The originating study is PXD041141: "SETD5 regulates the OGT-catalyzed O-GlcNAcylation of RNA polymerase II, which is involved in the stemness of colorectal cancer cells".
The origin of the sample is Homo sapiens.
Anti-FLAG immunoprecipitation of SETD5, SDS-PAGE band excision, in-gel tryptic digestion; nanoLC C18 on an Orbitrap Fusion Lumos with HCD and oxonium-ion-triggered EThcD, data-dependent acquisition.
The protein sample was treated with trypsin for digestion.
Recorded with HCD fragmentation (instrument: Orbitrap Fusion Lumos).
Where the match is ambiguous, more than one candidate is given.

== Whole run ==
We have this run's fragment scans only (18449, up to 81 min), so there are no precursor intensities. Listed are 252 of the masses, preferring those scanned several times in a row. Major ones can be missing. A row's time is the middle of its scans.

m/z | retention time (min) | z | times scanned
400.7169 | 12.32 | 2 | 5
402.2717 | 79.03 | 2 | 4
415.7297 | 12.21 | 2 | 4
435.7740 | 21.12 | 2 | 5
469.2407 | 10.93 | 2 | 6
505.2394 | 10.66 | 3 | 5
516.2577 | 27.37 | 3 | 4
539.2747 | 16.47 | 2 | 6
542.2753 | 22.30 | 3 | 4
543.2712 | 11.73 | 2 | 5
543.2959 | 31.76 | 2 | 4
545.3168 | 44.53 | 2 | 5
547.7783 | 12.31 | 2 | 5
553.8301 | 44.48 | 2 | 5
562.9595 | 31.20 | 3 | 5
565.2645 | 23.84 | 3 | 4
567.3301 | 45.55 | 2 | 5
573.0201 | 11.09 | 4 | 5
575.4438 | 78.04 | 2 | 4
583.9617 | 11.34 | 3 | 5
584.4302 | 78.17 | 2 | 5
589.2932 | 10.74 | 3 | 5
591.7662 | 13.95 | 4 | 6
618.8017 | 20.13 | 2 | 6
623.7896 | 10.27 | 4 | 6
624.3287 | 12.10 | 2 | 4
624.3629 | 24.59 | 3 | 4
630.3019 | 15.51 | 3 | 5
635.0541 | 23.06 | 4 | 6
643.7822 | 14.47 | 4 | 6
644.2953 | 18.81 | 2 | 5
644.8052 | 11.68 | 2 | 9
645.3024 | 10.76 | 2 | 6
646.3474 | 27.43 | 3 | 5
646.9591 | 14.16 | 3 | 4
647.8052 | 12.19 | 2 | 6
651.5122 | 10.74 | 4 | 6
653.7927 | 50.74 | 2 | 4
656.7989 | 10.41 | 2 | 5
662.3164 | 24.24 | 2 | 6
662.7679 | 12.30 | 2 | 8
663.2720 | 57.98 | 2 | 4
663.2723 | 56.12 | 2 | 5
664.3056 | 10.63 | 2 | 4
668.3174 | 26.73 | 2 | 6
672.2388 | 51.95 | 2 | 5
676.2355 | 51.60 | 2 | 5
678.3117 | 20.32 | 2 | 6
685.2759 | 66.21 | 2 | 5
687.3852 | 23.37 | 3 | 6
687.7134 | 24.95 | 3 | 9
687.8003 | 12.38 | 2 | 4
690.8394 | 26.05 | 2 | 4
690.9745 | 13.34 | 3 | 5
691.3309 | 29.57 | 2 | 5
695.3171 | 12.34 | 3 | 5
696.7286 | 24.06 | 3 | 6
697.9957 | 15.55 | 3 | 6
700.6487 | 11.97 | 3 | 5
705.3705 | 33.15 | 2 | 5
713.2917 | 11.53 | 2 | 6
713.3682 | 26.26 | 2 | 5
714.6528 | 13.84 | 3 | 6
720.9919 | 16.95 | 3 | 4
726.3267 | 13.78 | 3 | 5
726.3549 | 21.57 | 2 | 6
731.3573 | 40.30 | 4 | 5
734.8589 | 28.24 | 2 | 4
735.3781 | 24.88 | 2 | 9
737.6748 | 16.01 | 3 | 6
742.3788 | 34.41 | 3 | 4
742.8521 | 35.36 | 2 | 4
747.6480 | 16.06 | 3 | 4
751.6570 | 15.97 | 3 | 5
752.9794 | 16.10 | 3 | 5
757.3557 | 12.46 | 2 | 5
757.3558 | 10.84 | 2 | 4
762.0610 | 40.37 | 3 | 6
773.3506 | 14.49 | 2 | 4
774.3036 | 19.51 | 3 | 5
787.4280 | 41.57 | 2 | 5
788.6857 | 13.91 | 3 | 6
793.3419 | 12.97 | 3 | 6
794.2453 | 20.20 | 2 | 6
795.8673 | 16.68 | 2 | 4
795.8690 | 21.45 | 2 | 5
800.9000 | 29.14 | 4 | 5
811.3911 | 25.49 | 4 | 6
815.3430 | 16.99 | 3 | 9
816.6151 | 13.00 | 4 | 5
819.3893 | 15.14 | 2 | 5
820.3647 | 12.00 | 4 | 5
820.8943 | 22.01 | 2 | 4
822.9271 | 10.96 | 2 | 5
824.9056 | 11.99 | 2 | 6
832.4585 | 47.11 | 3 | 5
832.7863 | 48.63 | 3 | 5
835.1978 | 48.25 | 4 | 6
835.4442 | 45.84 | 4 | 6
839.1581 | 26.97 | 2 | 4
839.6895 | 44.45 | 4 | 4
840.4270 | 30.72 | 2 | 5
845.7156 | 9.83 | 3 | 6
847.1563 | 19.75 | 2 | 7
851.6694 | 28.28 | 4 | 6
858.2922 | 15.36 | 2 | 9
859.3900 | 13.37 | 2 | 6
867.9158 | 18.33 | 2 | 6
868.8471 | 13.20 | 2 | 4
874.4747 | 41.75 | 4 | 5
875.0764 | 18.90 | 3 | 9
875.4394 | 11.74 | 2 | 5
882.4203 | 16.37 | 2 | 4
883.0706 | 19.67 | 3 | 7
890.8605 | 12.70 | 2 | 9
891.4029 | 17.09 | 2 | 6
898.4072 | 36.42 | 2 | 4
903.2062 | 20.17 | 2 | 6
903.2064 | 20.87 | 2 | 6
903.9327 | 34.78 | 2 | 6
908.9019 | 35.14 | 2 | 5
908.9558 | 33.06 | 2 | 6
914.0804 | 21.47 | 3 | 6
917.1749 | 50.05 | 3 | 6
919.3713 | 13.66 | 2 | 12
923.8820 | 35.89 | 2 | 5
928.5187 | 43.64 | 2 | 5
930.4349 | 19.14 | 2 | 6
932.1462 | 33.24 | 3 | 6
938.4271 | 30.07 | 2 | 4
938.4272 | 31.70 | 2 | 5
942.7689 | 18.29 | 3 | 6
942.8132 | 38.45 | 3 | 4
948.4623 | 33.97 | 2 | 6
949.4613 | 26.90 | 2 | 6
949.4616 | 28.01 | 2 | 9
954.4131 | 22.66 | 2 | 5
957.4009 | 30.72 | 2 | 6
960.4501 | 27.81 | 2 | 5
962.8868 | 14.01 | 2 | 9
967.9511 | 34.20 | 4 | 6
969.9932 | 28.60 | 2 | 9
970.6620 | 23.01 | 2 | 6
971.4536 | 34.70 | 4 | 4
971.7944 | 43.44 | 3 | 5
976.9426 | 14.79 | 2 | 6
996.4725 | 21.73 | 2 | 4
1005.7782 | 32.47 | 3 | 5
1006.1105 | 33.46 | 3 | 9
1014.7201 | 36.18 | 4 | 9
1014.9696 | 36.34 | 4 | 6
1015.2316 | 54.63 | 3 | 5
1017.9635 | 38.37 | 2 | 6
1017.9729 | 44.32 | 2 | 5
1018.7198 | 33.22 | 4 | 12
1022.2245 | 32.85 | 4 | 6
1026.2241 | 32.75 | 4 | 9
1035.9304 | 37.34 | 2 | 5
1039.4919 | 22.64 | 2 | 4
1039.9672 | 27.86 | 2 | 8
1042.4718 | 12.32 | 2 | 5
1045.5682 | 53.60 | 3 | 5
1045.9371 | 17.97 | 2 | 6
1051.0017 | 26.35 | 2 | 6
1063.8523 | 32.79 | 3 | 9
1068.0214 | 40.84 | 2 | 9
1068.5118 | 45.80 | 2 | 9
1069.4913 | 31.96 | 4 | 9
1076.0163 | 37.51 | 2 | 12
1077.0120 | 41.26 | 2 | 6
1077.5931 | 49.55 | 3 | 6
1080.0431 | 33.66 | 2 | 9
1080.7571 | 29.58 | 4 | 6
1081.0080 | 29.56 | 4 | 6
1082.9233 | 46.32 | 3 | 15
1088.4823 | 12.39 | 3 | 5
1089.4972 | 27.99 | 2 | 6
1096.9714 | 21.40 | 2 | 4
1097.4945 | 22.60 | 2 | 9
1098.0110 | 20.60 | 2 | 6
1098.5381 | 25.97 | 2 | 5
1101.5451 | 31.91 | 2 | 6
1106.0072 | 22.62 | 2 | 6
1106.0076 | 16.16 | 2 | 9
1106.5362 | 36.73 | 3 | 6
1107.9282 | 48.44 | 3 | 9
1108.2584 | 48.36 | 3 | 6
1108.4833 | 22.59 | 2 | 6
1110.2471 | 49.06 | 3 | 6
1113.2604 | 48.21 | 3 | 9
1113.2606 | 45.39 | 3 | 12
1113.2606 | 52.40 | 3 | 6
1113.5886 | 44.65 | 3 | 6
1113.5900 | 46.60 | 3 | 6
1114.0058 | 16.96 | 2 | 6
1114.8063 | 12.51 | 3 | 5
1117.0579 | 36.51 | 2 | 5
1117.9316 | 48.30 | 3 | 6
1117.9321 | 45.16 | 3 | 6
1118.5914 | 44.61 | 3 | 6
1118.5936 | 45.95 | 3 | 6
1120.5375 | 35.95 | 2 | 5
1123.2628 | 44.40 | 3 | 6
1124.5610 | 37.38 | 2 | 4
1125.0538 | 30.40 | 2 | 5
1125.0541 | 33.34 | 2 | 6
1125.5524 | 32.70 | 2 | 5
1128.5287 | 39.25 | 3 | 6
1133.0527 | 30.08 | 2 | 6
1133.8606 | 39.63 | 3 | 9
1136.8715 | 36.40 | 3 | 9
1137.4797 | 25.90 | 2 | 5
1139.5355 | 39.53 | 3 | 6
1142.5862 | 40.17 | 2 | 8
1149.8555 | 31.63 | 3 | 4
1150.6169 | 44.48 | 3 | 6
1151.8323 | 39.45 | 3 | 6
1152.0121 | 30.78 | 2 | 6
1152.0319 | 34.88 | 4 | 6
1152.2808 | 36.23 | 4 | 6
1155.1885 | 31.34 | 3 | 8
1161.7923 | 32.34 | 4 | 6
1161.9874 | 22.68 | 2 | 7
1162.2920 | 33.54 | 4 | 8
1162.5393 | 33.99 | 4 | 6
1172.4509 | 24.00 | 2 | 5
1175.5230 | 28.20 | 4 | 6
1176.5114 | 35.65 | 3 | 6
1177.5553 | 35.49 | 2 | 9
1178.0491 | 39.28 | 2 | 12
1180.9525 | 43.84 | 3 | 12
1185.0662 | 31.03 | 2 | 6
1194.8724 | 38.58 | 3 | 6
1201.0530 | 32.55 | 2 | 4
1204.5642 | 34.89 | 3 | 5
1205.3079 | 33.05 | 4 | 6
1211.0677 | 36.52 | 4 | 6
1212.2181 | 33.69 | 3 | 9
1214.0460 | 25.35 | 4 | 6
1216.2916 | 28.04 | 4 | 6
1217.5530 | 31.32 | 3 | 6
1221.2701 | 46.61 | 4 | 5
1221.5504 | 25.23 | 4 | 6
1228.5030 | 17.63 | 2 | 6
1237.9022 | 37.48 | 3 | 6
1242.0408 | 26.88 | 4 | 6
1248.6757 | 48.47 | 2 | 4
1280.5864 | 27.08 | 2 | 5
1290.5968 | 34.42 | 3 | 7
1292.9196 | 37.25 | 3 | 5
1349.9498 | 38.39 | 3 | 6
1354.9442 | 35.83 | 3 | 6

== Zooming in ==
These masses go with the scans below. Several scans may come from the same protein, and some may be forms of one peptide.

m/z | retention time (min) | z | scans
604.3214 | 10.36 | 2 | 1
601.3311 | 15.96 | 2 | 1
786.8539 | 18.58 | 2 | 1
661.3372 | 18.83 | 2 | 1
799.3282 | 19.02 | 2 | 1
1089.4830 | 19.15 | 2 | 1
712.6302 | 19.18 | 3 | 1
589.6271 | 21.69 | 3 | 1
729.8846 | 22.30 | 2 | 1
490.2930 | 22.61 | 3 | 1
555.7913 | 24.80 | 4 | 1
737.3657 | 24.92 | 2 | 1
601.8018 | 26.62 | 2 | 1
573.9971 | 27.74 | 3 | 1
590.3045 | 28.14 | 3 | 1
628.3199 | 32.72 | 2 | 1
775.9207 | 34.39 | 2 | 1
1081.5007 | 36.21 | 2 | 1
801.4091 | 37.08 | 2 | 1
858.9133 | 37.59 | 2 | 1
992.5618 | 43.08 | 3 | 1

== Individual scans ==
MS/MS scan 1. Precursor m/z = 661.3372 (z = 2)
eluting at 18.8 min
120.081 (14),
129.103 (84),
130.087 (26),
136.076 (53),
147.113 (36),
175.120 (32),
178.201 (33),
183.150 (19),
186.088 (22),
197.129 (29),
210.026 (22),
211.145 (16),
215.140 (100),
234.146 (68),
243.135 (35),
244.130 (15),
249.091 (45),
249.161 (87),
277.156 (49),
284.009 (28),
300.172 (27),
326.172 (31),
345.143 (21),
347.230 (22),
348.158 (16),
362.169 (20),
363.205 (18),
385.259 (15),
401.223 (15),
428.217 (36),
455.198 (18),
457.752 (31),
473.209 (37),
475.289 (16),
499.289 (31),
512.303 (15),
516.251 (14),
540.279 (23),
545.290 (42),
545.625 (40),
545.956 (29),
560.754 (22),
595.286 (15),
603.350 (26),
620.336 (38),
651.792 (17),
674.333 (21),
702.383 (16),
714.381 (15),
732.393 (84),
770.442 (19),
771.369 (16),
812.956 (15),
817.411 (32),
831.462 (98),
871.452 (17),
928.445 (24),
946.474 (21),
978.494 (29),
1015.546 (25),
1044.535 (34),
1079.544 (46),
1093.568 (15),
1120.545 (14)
Assignments: y1 at 147.113; y2 at 234.146; y3 at 347.230; y4 at 475.289; y5 at 603.350; y6 at 732.393; y7 at 831.462; y8 at 978.494; y9 at 1079.544; y9 2+ at 540.279; b2 at 243.135; y1-H2O at 129.103; y1-NH3 at 130.087; y6-H2O at 714.381; y9-CH4SO at 1015.546; b3-H2O at 326.172; b4-H2O at 473.209; a2 at 215.140; TM(+15.99)V internal at 348.158
Assignment: EITM(+15.99)VEQQISK - 0.99

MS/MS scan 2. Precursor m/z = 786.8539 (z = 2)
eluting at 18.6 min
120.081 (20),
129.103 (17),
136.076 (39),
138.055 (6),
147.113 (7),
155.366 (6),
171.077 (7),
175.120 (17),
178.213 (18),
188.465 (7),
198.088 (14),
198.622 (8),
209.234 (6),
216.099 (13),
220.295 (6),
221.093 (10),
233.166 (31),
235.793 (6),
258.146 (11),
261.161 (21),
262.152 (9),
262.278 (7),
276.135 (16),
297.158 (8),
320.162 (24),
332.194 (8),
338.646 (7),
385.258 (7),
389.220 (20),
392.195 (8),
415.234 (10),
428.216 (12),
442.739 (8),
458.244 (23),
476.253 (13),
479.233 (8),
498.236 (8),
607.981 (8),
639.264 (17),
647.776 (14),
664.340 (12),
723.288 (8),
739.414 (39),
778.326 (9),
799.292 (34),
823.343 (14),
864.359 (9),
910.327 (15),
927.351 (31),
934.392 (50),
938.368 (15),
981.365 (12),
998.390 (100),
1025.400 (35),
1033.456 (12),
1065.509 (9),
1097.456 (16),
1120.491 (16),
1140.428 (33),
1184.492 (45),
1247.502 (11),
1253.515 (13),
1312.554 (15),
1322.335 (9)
Assignments: y1 at 147.113; y3 at 332.194; y4 at 479.233; y5 at 639.264; y6 at 799.292; y7 at 927.351; y8 at 998.390; y9 at 1097.456; y10 at 1184.492; y11 at 1312.554; b2 at 261.161; b3 at 389.220; b4 at 476.253; y1-H2O at 129.103; y2-NH3 at 258.146; y4-CH4SO at 415.234; y7-NH3 at 910.327; y8-CH4SO at 934.392; y8-NH3 at 981.365; y9-CH4SO at 1033.456; y10-CH4SO at 1120.491; y11-H2O 2+ at 647.776; b4-H2O at 458.244; a2 at 233.166; QS-H2O internal at 198.088; QS internal at 216.099; FQ internal at 276.135; immonium F at 120.081
Assignment: LFQSVAQC(+57.02)C(+57.02)M(+15.99)GQK - 0.99

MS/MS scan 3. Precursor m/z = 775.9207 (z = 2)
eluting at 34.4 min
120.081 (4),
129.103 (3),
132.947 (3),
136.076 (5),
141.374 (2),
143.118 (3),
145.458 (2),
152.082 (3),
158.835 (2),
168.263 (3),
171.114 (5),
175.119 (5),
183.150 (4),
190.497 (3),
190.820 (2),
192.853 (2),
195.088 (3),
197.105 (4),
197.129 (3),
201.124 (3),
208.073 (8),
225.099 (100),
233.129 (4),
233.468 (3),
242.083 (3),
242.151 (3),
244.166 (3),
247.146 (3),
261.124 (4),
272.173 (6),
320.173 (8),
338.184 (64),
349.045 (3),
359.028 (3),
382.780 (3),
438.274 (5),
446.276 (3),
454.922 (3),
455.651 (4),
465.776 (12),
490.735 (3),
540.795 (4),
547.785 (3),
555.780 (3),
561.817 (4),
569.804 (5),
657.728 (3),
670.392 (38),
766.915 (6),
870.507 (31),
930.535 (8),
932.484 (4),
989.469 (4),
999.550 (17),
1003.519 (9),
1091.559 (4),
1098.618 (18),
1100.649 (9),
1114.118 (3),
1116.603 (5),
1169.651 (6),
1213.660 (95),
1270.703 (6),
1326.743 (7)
Assignments: y1 at 175.119; y2 at 272.173; y6 at 670.392; y8 at 932.484; y9 at 1003.519; y10 at 1116.603; y11 at 1213.660; y12 at 1326.743; b2 at 225.099; b3 at 338.184; b3-H2O at 320.173; a2 at 197.105; precursor-H2O 2+ at 766.915; SI internal at 201.124; immonium F at 120.081
Assignment: SHIPLAFDPTSIPR - 0.99

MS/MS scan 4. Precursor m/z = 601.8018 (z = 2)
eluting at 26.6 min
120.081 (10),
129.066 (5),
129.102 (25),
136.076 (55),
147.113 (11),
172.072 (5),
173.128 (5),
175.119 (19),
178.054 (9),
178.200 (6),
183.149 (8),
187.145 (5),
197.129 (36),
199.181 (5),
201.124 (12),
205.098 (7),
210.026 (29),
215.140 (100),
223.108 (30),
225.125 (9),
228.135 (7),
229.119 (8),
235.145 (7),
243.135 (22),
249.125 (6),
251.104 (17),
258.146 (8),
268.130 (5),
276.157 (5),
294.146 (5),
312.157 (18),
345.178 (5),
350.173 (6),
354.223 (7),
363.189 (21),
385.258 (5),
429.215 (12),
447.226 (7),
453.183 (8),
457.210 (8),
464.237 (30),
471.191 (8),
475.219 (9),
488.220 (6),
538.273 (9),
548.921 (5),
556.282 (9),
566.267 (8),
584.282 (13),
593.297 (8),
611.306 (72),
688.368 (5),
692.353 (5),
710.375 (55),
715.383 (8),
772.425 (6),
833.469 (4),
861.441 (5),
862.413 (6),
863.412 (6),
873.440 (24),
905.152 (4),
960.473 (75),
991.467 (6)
Assignments: y1 at 147.113; y2 at 276.157; y3 at 363.189; y4 at 464.237; y5 at 611.306; y6 at 710.375; y7 at 873.440; y8 at 960.473; b2 at 243.135; y1-H2O at 129.102; y2-H2O at 258.146; y3-H2O at 345.178; b2-H2O at 225.125; b3-H2O at 312.157; b4-H2O at 475.219; a2 at 215.140; IS-CO internal at 173.128; IS internal at 201.124; SY-CO internal at 223.108; FT internal at 249.125; SY internal at 251.104; SYV internal at 350.173; immonium F at 120.081; immonium Y at 136.076
Assignment: EISYVFTSEK - 0.99

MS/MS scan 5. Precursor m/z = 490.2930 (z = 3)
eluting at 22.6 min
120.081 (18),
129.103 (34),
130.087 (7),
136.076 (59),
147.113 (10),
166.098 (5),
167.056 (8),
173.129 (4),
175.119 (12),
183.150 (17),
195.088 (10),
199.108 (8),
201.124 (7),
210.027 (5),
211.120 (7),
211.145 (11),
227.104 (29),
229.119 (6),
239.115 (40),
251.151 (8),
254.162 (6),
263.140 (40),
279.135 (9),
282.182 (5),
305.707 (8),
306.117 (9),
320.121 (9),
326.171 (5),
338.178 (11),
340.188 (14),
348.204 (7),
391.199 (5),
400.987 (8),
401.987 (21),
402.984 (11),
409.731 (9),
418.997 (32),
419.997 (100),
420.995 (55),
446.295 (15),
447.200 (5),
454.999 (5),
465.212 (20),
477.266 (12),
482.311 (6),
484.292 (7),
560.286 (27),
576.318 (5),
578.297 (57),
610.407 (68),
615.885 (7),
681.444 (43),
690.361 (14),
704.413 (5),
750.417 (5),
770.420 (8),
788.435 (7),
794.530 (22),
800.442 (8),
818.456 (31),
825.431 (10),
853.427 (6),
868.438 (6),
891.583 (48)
Assignments: y1 at 147.113; y5 at 610.407; y5 2+ at 305.707; y6 at 681.444; y7 at 794.530; y8 at 891.583; y8 2+ at 446.295; y11 2+ at 615.885; b2 at 239.115; b4 at 465.212; b5 at 578.297; b6 2+ at 338.178; b7 at 788.435; y1-H2O at 129.103; y1-NH3 at 130.087; b4-H2O at 447.200; b5-H2O at 560.286; b7-H2O at 770.420; a2 at 211.120; precursor-H2O 3+ at 484.292; PLA internal at 282.182; PEL internal at 340.188
Assignment: HTPELPLAPRPLK - 0.99

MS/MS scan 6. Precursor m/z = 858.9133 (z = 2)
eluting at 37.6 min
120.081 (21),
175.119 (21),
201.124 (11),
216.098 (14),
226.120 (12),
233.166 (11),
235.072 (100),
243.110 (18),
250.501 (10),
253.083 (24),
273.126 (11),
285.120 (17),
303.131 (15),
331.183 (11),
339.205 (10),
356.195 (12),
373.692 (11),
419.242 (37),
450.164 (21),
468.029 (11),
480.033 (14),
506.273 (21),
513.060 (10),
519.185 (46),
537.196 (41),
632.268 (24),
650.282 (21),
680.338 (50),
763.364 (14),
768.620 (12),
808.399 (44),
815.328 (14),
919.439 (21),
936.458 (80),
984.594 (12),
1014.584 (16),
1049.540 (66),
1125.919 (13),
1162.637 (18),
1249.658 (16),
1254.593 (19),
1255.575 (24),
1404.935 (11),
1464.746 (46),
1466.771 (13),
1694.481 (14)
Assignments: no ion series assigned
Assignment: unidentified

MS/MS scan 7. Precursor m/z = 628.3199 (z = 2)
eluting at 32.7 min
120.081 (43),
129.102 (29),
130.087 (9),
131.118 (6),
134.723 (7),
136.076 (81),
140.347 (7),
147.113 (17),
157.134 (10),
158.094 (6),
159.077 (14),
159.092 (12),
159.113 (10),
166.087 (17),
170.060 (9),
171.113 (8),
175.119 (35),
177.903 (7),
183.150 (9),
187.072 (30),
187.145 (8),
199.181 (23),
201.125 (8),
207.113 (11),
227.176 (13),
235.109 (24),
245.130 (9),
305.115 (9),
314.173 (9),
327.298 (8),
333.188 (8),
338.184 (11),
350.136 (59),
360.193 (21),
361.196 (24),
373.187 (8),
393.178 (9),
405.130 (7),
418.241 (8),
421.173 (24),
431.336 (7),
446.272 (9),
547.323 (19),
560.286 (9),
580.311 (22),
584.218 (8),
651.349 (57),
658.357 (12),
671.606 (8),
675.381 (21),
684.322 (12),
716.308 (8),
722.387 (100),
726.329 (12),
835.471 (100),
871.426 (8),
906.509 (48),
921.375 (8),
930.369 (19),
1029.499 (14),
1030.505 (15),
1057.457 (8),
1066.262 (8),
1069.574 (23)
Assignments: y1 at 175.119; y2 at 338.184; y4 at 580.311; y5 at 651.349; y6 at 722.387; y7 at 835.471; y7 2+ at 418.241; y8 at 906.509; y9 at 1069.574; b2 at 187.072; b3 at 350.136; b4 at 421.173; y1-NH3 at 158.094; a2 at 159.077; a4 at 393.178; YA-CO internal at 207.113; YA internal at 235.109; AEL internal at 314.173; immonium Y at 136.076
Assignment: GEYALAAELYR - 0.99

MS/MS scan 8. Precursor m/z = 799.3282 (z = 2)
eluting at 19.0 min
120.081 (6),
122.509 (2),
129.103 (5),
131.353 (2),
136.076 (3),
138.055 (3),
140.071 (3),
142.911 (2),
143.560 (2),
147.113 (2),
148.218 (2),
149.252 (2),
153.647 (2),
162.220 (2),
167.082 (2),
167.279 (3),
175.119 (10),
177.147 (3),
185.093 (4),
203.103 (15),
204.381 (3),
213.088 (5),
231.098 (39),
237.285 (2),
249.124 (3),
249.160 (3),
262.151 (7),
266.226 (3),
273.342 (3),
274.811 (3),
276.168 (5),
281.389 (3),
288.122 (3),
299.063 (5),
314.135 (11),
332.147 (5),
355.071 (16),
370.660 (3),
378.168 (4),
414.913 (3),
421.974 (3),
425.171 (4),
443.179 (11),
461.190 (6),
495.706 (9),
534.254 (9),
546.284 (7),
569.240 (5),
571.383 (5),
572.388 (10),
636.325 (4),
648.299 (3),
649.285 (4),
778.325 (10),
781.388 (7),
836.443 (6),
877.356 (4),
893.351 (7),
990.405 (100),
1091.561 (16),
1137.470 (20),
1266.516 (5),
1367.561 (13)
Assignments: y1 at 175.119; y2 at 276.168; y4 at 534.254; y5 at 649.285; y6 at 778.325; y7 at 893.351; y8 at 990.405; y8 2+ at 495.706; y9 at 1137.470; y9 2+ at 569.240; y10 at 1266.516; y11 at 1367.561; b2 at 231.098; b3 at 332.147; b4 at 461.190; b2-H2O at 213.088; b3-H2O at 314.135; b4-H2O at 443.179; a2 at 203.103; TEF internal at 378.168; immonium F at 120.081
Assignment: TETEFPDEDEETR - 0.99

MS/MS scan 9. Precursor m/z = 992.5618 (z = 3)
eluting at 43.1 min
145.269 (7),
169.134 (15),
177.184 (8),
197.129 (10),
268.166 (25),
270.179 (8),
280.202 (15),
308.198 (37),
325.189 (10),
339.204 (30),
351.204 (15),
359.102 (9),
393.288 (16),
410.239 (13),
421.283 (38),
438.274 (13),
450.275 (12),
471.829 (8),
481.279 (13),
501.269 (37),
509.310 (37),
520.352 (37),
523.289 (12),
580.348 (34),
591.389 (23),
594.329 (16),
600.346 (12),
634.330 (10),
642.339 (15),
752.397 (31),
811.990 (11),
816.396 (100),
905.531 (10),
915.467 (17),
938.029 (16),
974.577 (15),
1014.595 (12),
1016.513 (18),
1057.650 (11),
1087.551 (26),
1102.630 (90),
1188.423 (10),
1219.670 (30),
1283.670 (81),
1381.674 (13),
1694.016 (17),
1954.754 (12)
Assignments: y4 at 501.269; y7 at 816.396; y8 at 915.467; y9 at 1016.513; y10 at 1087.551; y12 at 1283.670; y12 2+ at 642.339; b4 at 339.204; b5 at 410.239; b6 at 509.310; b7 at 580.348; b11 at 974.577; b12 at 1102.630; y7-CH4SO at 752.397; y12-CH4SO at 1219.670; PV-CO internal at 169.134; PV internal at 197.129; PAV internal at 268.166; PPI internal at 308.198; PVQ internal at 325.189; PPII internal at 421.283; PAVAV internal at 438.274; PPIIV internal at 520.352; PTPVQ internal at 523.289; PPIIVA internal at 591.389
Assignment: APAVAVAPTPVQPPIIVAPVATVPAM(+15.99)PQEK - 0.90

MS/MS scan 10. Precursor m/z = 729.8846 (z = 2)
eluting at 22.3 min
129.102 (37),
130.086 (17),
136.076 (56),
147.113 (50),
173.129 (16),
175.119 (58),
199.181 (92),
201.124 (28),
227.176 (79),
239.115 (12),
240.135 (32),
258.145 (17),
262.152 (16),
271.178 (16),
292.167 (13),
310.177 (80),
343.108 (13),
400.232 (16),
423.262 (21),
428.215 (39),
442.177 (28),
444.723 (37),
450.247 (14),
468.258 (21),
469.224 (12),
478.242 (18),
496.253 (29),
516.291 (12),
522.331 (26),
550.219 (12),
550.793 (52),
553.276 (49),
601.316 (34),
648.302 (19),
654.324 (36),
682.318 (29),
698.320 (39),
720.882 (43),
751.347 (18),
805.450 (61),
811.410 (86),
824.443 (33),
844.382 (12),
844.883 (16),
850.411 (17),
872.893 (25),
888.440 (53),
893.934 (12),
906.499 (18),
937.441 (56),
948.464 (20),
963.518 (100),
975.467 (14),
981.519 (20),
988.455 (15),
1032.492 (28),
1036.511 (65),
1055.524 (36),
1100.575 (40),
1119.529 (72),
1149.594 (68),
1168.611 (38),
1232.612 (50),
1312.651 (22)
Assignments: y1 at 147.113; y2 at 310.177; y3 at 423.262; y4 at 522.331; y7 at 805.450; y8 at 906.499; y9 at 963.518; y10 at 1100.575; y10 2+ at 550.793; y11 2+ at 601.316; b3 at 258.145; b5 at 496.253; b6 at 553.276; b7 at 654.324; b10 at 937.441; b10 2+ at 469.224; b11 at 1036.511; b12 at 1149.594; b13 at 1312.651; y1-H2O at 129.102; y1-NH3 at 130.086; y2-H2O at 292.167; b3-H2O at 240.135; b5-H2O at 478.242; a5 at 468.258; precursor-H2O 2+ at 720.882; SI-CO internal at 173.129; SI internal at 201.124; TH internal at 239.115; immonium Y at 136.076
Assignment: GSITHGTPADVLYK - 0.99

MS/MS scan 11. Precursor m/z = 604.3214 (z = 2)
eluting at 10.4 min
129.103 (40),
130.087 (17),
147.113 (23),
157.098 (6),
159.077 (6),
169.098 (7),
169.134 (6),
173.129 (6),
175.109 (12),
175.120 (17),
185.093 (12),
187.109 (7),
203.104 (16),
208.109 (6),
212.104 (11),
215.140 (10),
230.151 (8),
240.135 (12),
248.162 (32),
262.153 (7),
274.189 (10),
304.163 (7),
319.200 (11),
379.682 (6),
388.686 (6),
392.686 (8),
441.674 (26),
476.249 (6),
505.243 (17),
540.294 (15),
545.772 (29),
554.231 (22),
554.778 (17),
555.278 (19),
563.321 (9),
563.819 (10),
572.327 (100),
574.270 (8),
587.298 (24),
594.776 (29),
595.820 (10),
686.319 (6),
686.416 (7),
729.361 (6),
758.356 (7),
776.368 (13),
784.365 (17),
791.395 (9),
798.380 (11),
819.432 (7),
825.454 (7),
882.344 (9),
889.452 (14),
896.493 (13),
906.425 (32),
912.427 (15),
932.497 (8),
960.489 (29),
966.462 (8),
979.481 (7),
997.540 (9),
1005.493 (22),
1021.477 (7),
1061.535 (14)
Assignments: y1 at 147.113; y2 at 248.162; y3 at 319.200; b6 at 776.368; b6 2+ at 388.686; b7 at 889.452; b8 at 960.489; b9 at 1061.535; y1-H2O at 129.103; y1-NH3 at 130.087; y2-H2O at 230.151; y7-H2O at 791.395; b6-H2O at 758.356; b6-H2O 2+ at 379.682; b7-CH4SO at 825.454; b8-CH4SO at 896.493; b9-CH4SO at 997.540; a8 at 932.497; precursor-CH4SO 2+ at 572.327
Assignment: RLEM(+15.99)ETLATK - 0.90

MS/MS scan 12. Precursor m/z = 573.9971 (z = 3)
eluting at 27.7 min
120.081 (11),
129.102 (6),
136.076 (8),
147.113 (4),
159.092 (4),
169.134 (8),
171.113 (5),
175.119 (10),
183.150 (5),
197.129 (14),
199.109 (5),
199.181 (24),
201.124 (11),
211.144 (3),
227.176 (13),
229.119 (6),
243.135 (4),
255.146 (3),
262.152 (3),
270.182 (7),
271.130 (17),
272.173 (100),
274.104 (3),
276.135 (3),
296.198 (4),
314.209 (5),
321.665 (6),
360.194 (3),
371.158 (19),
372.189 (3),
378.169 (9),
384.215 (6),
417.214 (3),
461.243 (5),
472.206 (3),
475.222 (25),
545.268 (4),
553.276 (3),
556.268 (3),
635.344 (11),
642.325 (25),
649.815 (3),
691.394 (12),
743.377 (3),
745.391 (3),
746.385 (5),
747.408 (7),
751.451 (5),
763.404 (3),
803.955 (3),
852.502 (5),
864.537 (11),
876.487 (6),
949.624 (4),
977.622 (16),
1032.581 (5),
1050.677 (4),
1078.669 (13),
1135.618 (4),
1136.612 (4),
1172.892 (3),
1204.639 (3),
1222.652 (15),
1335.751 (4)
Assignments: y1 at 175.119; y2 at 272.173; y5 at 545.268; y6 at 642.325; y6 2+ at 321.665; y7 at 743.377; y7 2+ at 372.189; y14 2+ at 747.408; y15 2+ at 803.955; b2 at 227.176; b3 at 314.209; b7 at 751.451; b8 at 864.537; b9 at 977.622; b10 at 1078.669; y2-NH3 at 255.146; y11-H2O at 1135.618; y11-NH3 at 1136.612; b3-H2O at 296.198; a2 at 199.181; a9 at 949.624; a10 at 1050.677; TP-CO internal at 171.113; TP internal at 199.109; LS internal at 201.124; TGD internal at 274.104; PTGD internal at 371.158
Assignment: LLSPRPSLLTPTGDPR - 0.99

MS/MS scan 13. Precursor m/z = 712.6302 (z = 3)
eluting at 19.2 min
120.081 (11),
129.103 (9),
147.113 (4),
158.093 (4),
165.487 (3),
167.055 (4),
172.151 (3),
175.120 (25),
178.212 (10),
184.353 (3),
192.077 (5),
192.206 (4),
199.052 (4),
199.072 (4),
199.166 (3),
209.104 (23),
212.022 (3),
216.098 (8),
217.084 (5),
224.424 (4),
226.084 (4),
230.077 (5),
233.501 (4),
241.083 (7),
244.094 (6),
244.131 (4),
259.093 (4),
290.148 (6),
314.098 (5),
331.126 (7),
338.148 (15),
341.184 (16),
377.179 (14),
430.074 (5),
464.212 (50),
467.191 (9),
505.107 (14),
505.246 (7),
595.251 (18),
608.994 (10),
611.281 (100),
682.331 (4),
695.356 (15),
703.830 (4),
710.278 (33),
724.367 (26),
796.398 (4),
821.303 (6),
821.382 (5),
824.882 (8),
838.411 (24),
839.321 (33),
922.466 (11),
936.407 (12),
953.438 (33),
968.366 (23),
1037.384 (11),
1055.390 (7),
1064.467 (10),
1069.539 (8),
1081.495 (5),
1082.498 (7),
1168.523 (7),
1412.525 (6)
Assignments: y1 at 175.120; y2 at 290.148; y3 at 377.179; y4 at 464.212; y5 at 611.281; y6 at 724.367; y7 at 838.411; y8 at 953.438; y9 at 1081.495; y10 at 1168.523; b2 at 209.104; b3 at 338.148; b4 at 467.191; b5 at 595.251; b6 at 710.278; b7 at 839.321; b8 at 968.366; b9 at 1055.390; b12 at 1412.525; y1-NH3 at 158.093; y7-NH3 at 821.382; y8-NH3 at 936.407; y9-NH3 at 1064.467; b7-H2O at 821.303; b9-H2O at 1037.384; ES-H2O internal at 199.072; SQ internal at 216.098; ES internal at 217.084; DN internal at 230.077; EE-H2O internal at 241.083; QD internal at 244.094; EE internal at 259.093; SQD internal at 331.126; immonium F at 120.081
Assignment: AHEEQDEESQDNLFSSDR - 0.99

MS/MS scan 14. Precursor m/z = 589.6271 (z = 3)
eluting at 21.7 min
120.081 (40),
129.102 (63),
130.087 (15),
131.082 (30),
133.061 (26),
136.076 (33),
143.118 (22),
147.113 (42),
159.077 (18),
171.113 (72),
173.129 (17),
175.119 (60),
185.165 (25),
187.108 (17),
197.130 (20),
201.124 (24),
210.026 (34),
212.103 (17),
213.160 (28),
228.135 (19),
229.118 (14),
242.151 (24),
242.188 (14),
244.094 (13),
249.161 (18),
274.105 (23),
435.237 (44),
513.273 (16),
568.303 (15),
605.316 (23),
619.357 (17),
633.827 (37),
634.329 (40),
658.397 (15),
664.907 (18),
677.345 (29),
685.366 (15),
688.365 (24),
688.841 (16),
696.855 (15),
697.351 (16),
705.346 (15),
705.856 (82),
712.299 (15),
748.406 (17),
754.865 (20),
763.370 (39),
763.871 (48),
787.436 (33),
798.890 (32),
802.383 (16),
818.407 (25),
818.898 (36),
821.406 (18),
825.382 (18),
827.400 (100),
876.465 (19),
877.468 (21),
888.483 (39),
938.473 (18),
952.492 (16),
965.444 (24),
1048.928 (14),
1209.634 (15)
Assignments: y1 at 175.119; y5 at 658.397; y6 at 787.436; y7 at 888.483; y8 2+ at 513.273; y10 at 1209.634; y10 2+ at 605.316; y11 2+ at 633.827; y12 2+ at 677.345; y13 2+ at 705.856; y14 2+ at 763.370; y15 2+ at 798.890; y16 2+ at 827.400; b2 at 171.113; b3 at 242.151; y13-H2O 2+ at 696.855; y14-NH3 2+ at 754.865; a2 at 143.118; GAD internal at 244.094; y11 2+ isotope at 634.329; y13-H2O 2+ isotope at 697.351; y14 2+ isotope at 763.871
Assignment: LGADGSGPSHTEQELLR - 0.99

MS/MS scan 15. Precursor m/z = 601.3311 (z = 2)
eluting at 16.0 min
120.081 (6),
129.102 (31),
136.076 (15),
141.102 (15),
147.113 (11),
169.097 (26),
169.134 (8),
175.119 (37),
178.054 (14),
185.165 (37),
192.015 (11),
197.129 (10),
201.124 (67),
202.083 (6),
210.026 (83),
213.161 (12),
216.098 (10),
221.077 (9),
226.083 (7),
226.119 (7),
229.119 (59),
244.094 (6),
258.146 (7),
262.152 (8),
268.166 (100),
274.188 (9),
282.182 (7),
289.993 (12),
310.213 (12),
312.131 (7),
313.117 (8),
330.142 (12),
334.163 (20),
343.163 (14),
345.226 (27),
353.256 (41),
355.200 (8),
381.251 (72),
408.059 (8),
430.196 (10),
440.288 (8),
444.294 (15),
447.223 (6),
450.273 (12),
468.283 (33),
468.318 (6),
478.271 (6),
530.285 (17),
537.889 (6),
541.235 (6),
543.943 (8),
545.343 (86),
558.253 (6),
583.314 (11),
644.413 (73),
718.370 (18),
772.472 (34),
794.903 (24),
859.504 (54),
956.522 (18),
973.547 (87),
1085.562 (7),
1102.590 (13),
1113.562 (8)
Assignments: y1 at 175.119; y2 at 274.188; y3 at 345.226; y4 at 444.294; y5 at 545.343; y6 at 644.413; y7 at 772.472; y8 at 859.504; y9 at 973.547; y10 at 1102.590; b2 at 229.119; b3 at 343.163; b4 at 430.196; b5 at 558.253; y9-NH3 at 956.522; y9-H2O 2+ at 478.271; y10-NH3 at 1085.562; a2 at 201.124; NS internal at 202.083; SQ internal at 216.098; EN-H2O internal at 226.083; EN internal at 244.094; NSQ-H2O internal at 312.131; NSQ internal at 330.142
Assignment: VENSQVTVAVR - 0.99

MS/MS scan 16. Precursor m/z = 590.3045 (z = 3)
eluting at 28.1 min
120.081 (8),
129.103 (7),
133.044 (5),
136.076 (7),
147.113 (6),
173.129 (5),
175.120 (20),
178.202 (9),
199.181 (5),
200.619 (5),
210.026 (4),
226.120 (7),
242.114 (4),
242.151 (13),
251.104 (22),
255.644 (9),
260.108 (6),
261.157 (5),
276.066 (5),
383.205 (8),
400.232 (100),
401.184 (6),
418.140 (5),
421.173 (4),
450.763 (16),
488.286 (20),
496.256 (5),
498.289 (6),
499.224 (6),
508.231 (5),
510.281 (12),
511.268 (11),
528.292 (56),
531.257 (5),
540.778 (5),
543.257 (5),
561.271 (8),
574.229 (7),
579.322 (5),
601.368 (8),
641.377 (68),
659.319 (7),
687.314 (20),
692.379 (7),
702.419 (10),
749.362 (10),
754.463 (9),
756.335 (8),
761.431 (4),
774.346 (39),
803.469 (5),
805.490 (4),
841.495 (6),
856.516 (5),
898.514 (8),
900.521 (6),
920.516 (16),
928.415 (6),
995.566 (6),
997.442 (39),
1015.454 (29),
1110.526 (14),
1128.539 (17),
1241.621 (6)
Assignments: y1 at 175.120; y3 at 400.232; y3 2+ at 200.619; y4 at 528.292; y5 at 641.377; y6 at 754.463; y7 at 841.495; y8 at 898.514; y9 at 995.566; y9 2+ at 498.289; b5 at 574.229; b6 at 687.314; b7 at 774.346; b9 at 928.415; b10 at 1015.454; b10 2+ at 508.231; b11 at 1128.539; b12 at 1241.621; y3-NH3 at 383.205; y4-H2O at 510.281; y4-NH3 at 511.268; b7-H2O at 756.335; b10-H2O at 997.442; b10-H2O 2+ at 499.224; b11-H2O at 1110.526; a2 at 251.104; a6 at 659.319; QP internal at 226.120; SPG internal at 242.114; IQ internal at 242.151; immonium Y at 136.076
Assignment: DYASHLSPGSIIQPQR - 0.99

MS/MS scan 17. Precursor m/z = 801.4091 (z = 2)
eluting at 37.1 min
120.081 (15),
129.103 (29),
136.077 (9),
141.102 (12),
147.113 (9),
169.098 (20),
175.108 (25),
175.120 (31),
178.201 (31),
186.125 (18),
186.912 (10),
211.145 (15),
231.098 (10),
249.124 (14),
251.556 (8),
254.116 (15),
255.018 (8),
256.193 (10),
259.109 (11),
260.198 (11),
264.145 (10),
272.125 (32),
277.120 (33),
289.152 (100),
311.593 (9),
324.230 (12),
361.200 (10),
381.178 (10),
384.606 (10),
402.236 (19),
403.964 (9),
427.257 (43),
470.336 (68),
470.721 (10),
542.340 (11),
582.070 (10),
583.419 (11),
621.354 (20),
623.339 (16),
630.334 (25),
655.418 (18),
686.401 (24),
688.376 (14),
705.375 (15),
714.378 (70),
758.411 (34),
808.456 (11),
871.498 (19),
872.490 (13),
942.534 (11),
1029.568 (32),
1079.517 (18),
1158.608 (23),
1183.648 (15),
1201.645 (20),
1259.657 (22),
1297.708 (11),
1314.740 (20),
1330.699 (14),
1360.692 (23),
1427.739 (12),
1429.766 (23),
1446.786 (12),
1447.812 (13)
Assignments: y1 at 175.120; y2 at 361.200; y4 at 621.354; y5 at 758.411; y6 at 871.498; y7 at 942.534; y8 at 1029.568; y9 at 1158.608; y10 at 1259.657; y10 2+ at 630.334; y11 at 1330.699; y12 at 1427.739; y12 2+ at 714.378; b3 at 272.125; y12-H2O 2+ at 705.375; b3-H2O at 254.116; immonium F at 120.081
Assignment: SSPATESALHFLWR - 0.99

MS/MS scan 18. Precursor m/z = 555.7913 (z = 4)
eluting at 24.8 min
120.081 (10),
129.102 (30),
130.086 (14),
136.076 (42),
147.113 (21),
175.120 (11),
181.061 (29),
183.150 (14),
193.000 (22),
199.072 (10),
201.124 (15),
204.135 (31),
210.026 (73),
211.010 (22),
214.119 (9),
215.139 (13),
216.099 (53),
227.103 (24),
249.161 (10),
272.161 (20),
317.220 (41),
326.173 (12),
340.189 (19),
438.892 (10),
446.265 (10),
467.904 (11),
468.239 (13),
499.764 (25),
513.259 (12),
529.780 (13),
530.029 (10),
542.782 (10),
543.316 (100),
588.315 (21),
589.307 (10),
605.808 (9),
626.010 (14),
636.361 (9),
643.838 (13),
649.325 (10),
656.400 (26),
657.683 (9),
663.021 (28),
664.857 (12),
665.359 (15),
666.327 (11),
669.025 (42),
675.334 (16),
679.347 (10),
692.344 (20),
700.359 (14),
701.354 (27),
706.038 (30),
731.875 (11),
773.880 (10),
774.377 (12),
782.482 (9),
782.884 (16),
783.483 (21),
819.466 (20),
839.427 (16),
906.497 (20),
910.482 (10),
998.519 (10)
Assignments: y1 at 147.113; y2 at 204.135; y3 at 317.220; y4 at 446.265; y5 at 543.316; y5 2+ at 272.161; y6 at 656.400; y7 at 819.466; y8 at 906.497; y15 3+ at 588.315; y16 3+ at 626.010; y17 3+ at 669.025; b2 at 216.099; b10 2+ at 589.307; b11 3+ at 438.892; b12 2+ at 701.354; b12 3+ at 467.904; b13 2+ at 782.884; b14 2+ at 839.427; y1-H2O at 129.102; y1-NH3 at 130.086; b2-NH3 at 199.072; b11-NH3 2+ at 649.325; b12-H2O 2+ at 692.344; b13-H2O 2+ at 773.880; PE internal at 227.103; LPE internal at 340.189; immonium Y at 136.076; b12 3+ isotope at 468.239; b13-H2O 2+ isotope at 774.377
Assignment: SQELHLRPESHSYLPELGK - 0.99

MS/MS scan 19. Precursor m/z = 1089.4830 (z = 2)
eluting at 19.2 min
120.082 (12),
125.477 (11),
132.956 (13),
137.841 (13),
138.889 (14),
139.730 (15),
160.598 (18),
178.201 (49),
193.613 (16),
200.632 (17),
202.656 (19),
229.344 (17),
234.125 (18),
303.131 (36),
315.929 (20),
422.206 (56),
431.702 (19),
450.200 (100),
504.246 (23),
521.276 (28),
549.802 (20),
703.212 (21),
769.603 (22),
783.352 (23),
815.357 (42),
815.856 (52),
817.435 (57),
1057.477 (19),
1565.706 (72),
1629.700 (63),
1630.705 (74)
Assignments: y3 at 422.206; y14 at 1629.700; y14 2+ at 815.357; b3 at 303.131; b4 at 450.200; y14-CH4SO at 1565.706; y14-CH4SO 2+ at 783.352; immonium F at 120.082; y14 2+ isotope at 815.856; y14 isotope at 1630.705
Assignment: TSNFVPSSANM(+15.99)QYQGQQM(+15.99)K - 0.60

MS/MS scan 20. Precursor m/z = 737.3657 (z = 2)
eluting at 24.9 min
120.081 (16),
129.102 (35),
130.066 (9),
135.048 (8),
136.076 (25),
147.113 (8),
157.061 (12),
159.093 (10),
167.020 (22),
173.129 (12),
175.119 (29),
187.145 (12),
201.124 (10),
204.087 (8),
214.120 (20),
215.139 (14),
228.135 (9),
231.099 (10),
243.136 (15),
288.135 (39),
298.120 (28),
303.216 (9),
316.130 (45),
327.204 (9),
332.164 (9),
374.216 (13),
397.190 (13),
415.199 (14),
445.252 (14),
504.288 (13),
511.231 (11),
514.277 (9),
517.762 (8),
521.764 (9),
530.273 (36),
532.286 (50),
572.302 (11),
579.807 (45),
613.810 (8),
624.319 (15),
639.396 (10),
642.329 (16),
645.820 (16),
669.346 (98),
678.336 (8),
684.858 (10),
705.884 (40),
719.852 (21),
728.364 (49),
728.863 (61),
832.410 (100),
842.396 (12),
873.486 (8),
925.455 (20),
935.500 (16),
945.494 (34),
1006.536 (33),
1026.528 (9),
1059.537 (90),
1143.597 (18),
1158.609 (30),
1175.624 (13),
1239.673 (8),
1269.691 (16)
Assignments: y1 at 175.119; y4 at 374.216; y5 at 445.252; y6 at 532.286; y7 at 669.346; y8 at 832.410; y9 at 945.494; y10 at 1059.537; y10 2+ at 530.273; y11 at 1158.609; y11 2+ at 579.807; b2 at 316.130; b3 at 415.199; b5 at 642.329; y6-H2O at 514.277; y10-NH3 2+ at 521.764; b2-H2O at 298.120; b3-H2O at 397.190; b4-H2O at 511.231; b5-H2O at 624.319; a2 at 288.135; precursor-H2O 2+ at 728.364; VN internal at 214.120; NL internal at 228.135; VNL internal at 327.204; immonium Y at 136.076; immonium W at 159.093; precursor-H2O 2+ isotope at 728.863
Assignment: EWVNLYHSAAAGR - 0.99

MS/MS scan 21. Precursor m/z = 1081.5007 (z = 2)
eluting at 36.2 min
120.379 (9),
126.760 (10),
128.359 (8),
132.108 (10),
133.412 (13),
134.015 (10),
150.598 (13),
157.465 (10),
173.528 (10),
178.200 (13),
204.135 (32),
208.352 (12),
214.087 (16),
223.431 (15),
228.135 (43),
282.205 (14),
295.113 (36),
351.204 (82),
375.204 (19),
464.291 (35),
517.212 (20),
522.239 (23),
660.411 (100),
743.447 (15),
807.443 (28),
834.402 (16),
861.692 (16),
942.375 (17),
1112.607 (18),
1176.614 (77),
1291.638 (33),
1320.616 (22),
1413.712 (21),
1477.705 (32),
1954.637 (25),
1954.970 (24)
Assignments: y2 at 204.135; y3 at 351.204; y4 at 464.291; y6 at 660.411; y7 at 807.443; y11 at 1176.614; y12 at 1291.638; y14 at 1477.705; b2 at 228.135; b3 at 375.204; b4 at 522.239; y7-CH4SO at 743.447; y11-CH4SO at 1112.607; y14-CH4SO at 1413.712; FM(+15.99) internal at 295.113; PSNAM(+15.99) internal at 517.212
Assignment: VQFM(+15.99)YGEDPSNAM(+15.99)PVIFGK - 0.99

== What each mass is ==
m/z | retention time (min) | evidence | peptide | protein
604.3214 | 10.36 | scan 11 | RLEM(+15.99)ETLATK | KIF14
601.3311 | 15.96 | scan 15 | VENSQVTVAVR | KIF14
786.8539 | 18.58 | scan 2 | LFQSVAQC(+57.02)C(+57.02)M(+15.99)GQK | CNOT1
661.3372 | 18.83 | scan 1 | EITM(+15.99)VEQQISK | NCOR2
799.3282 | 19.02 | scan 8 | TETEFPDEDEETR | RBM33
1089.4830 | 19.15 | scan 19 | TSNFVPSSANM(+15.99)QYQGQQM(+15.99)K (uncertain) | RBM33, if the peptide is right
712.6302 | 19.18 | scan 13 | AHEEQDEESQDNLFSSDR | KIF14
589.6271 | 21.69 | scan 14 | LGADGSGPSHTEQELLR | MARF1
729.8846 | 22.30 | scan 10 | GSITHGTPADVLYK | NCOR2
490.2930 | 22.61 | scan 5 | HTPELPLAPRPLK | NCOR2
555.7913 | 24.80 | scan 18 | SQELHLRPESHSYLPELGK | NCOR2
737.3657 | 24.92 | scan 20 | EWVNLYHSAAAGR | CNOT1
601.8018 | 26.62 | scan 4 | EISYVFTSEK | SHPRH
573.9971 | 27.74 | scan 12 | LLSPRPSLLTPTGDPR | NCOR2
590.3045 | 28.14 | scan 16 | DYASHLSPGSIIQPQR | NCOR2
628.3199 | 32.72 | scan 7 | GEYALAAELYR | SHPRH
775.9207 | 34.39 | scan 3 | SHIPLAFDPTSIPR | NCOR2
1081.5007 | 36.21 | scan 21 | VQFM(+15.99)YGEDPSNAM(+15.99)PVIFGK | DOCK7
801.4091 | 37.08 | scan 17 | SSPATESALHFLWR | SHPRH
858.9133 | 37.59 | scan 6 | not assigned | -
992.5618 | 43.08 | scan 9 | APAVAVAPTPVQPPIIVAPVATVPAM(+15.99)PQEK | RRBP1

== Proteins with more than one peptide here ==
- Scans 1, 3, 5, 10, 12, 16 and 18: 7 peptides of Nuclear receptor corepressor 2 (NCOR2, Q9Y618). These scans cover residues 48-63, 79-97, 182-192, 937-952, 1227-1240, 1435-1447 and 1626-1639 of its 2514 residues.
- Scans 2 and 20: 2 peptides of CCR4-NOT transcription complex subunit 1 (CNOT1, A5YKK6). These scans cover residues 1858-1870 and 2352-2364 of its 2376 residues.
- Scans 4, 7 and 17: 3 peptides of E3 ubiquitin-protein ligase SHPRH (SHPRH, Q149N8). These scans cover residues 323-336, 1038-1048 and 1486-1495 of its 1683 residues.
- Scans 11, 13 and 15: 3 peptides of Kinesin-like protein KIF14 (KIF14, Q15058). These scans cover residues 354-364, 1028-1037 and 1284-1301 of its 1648 residues.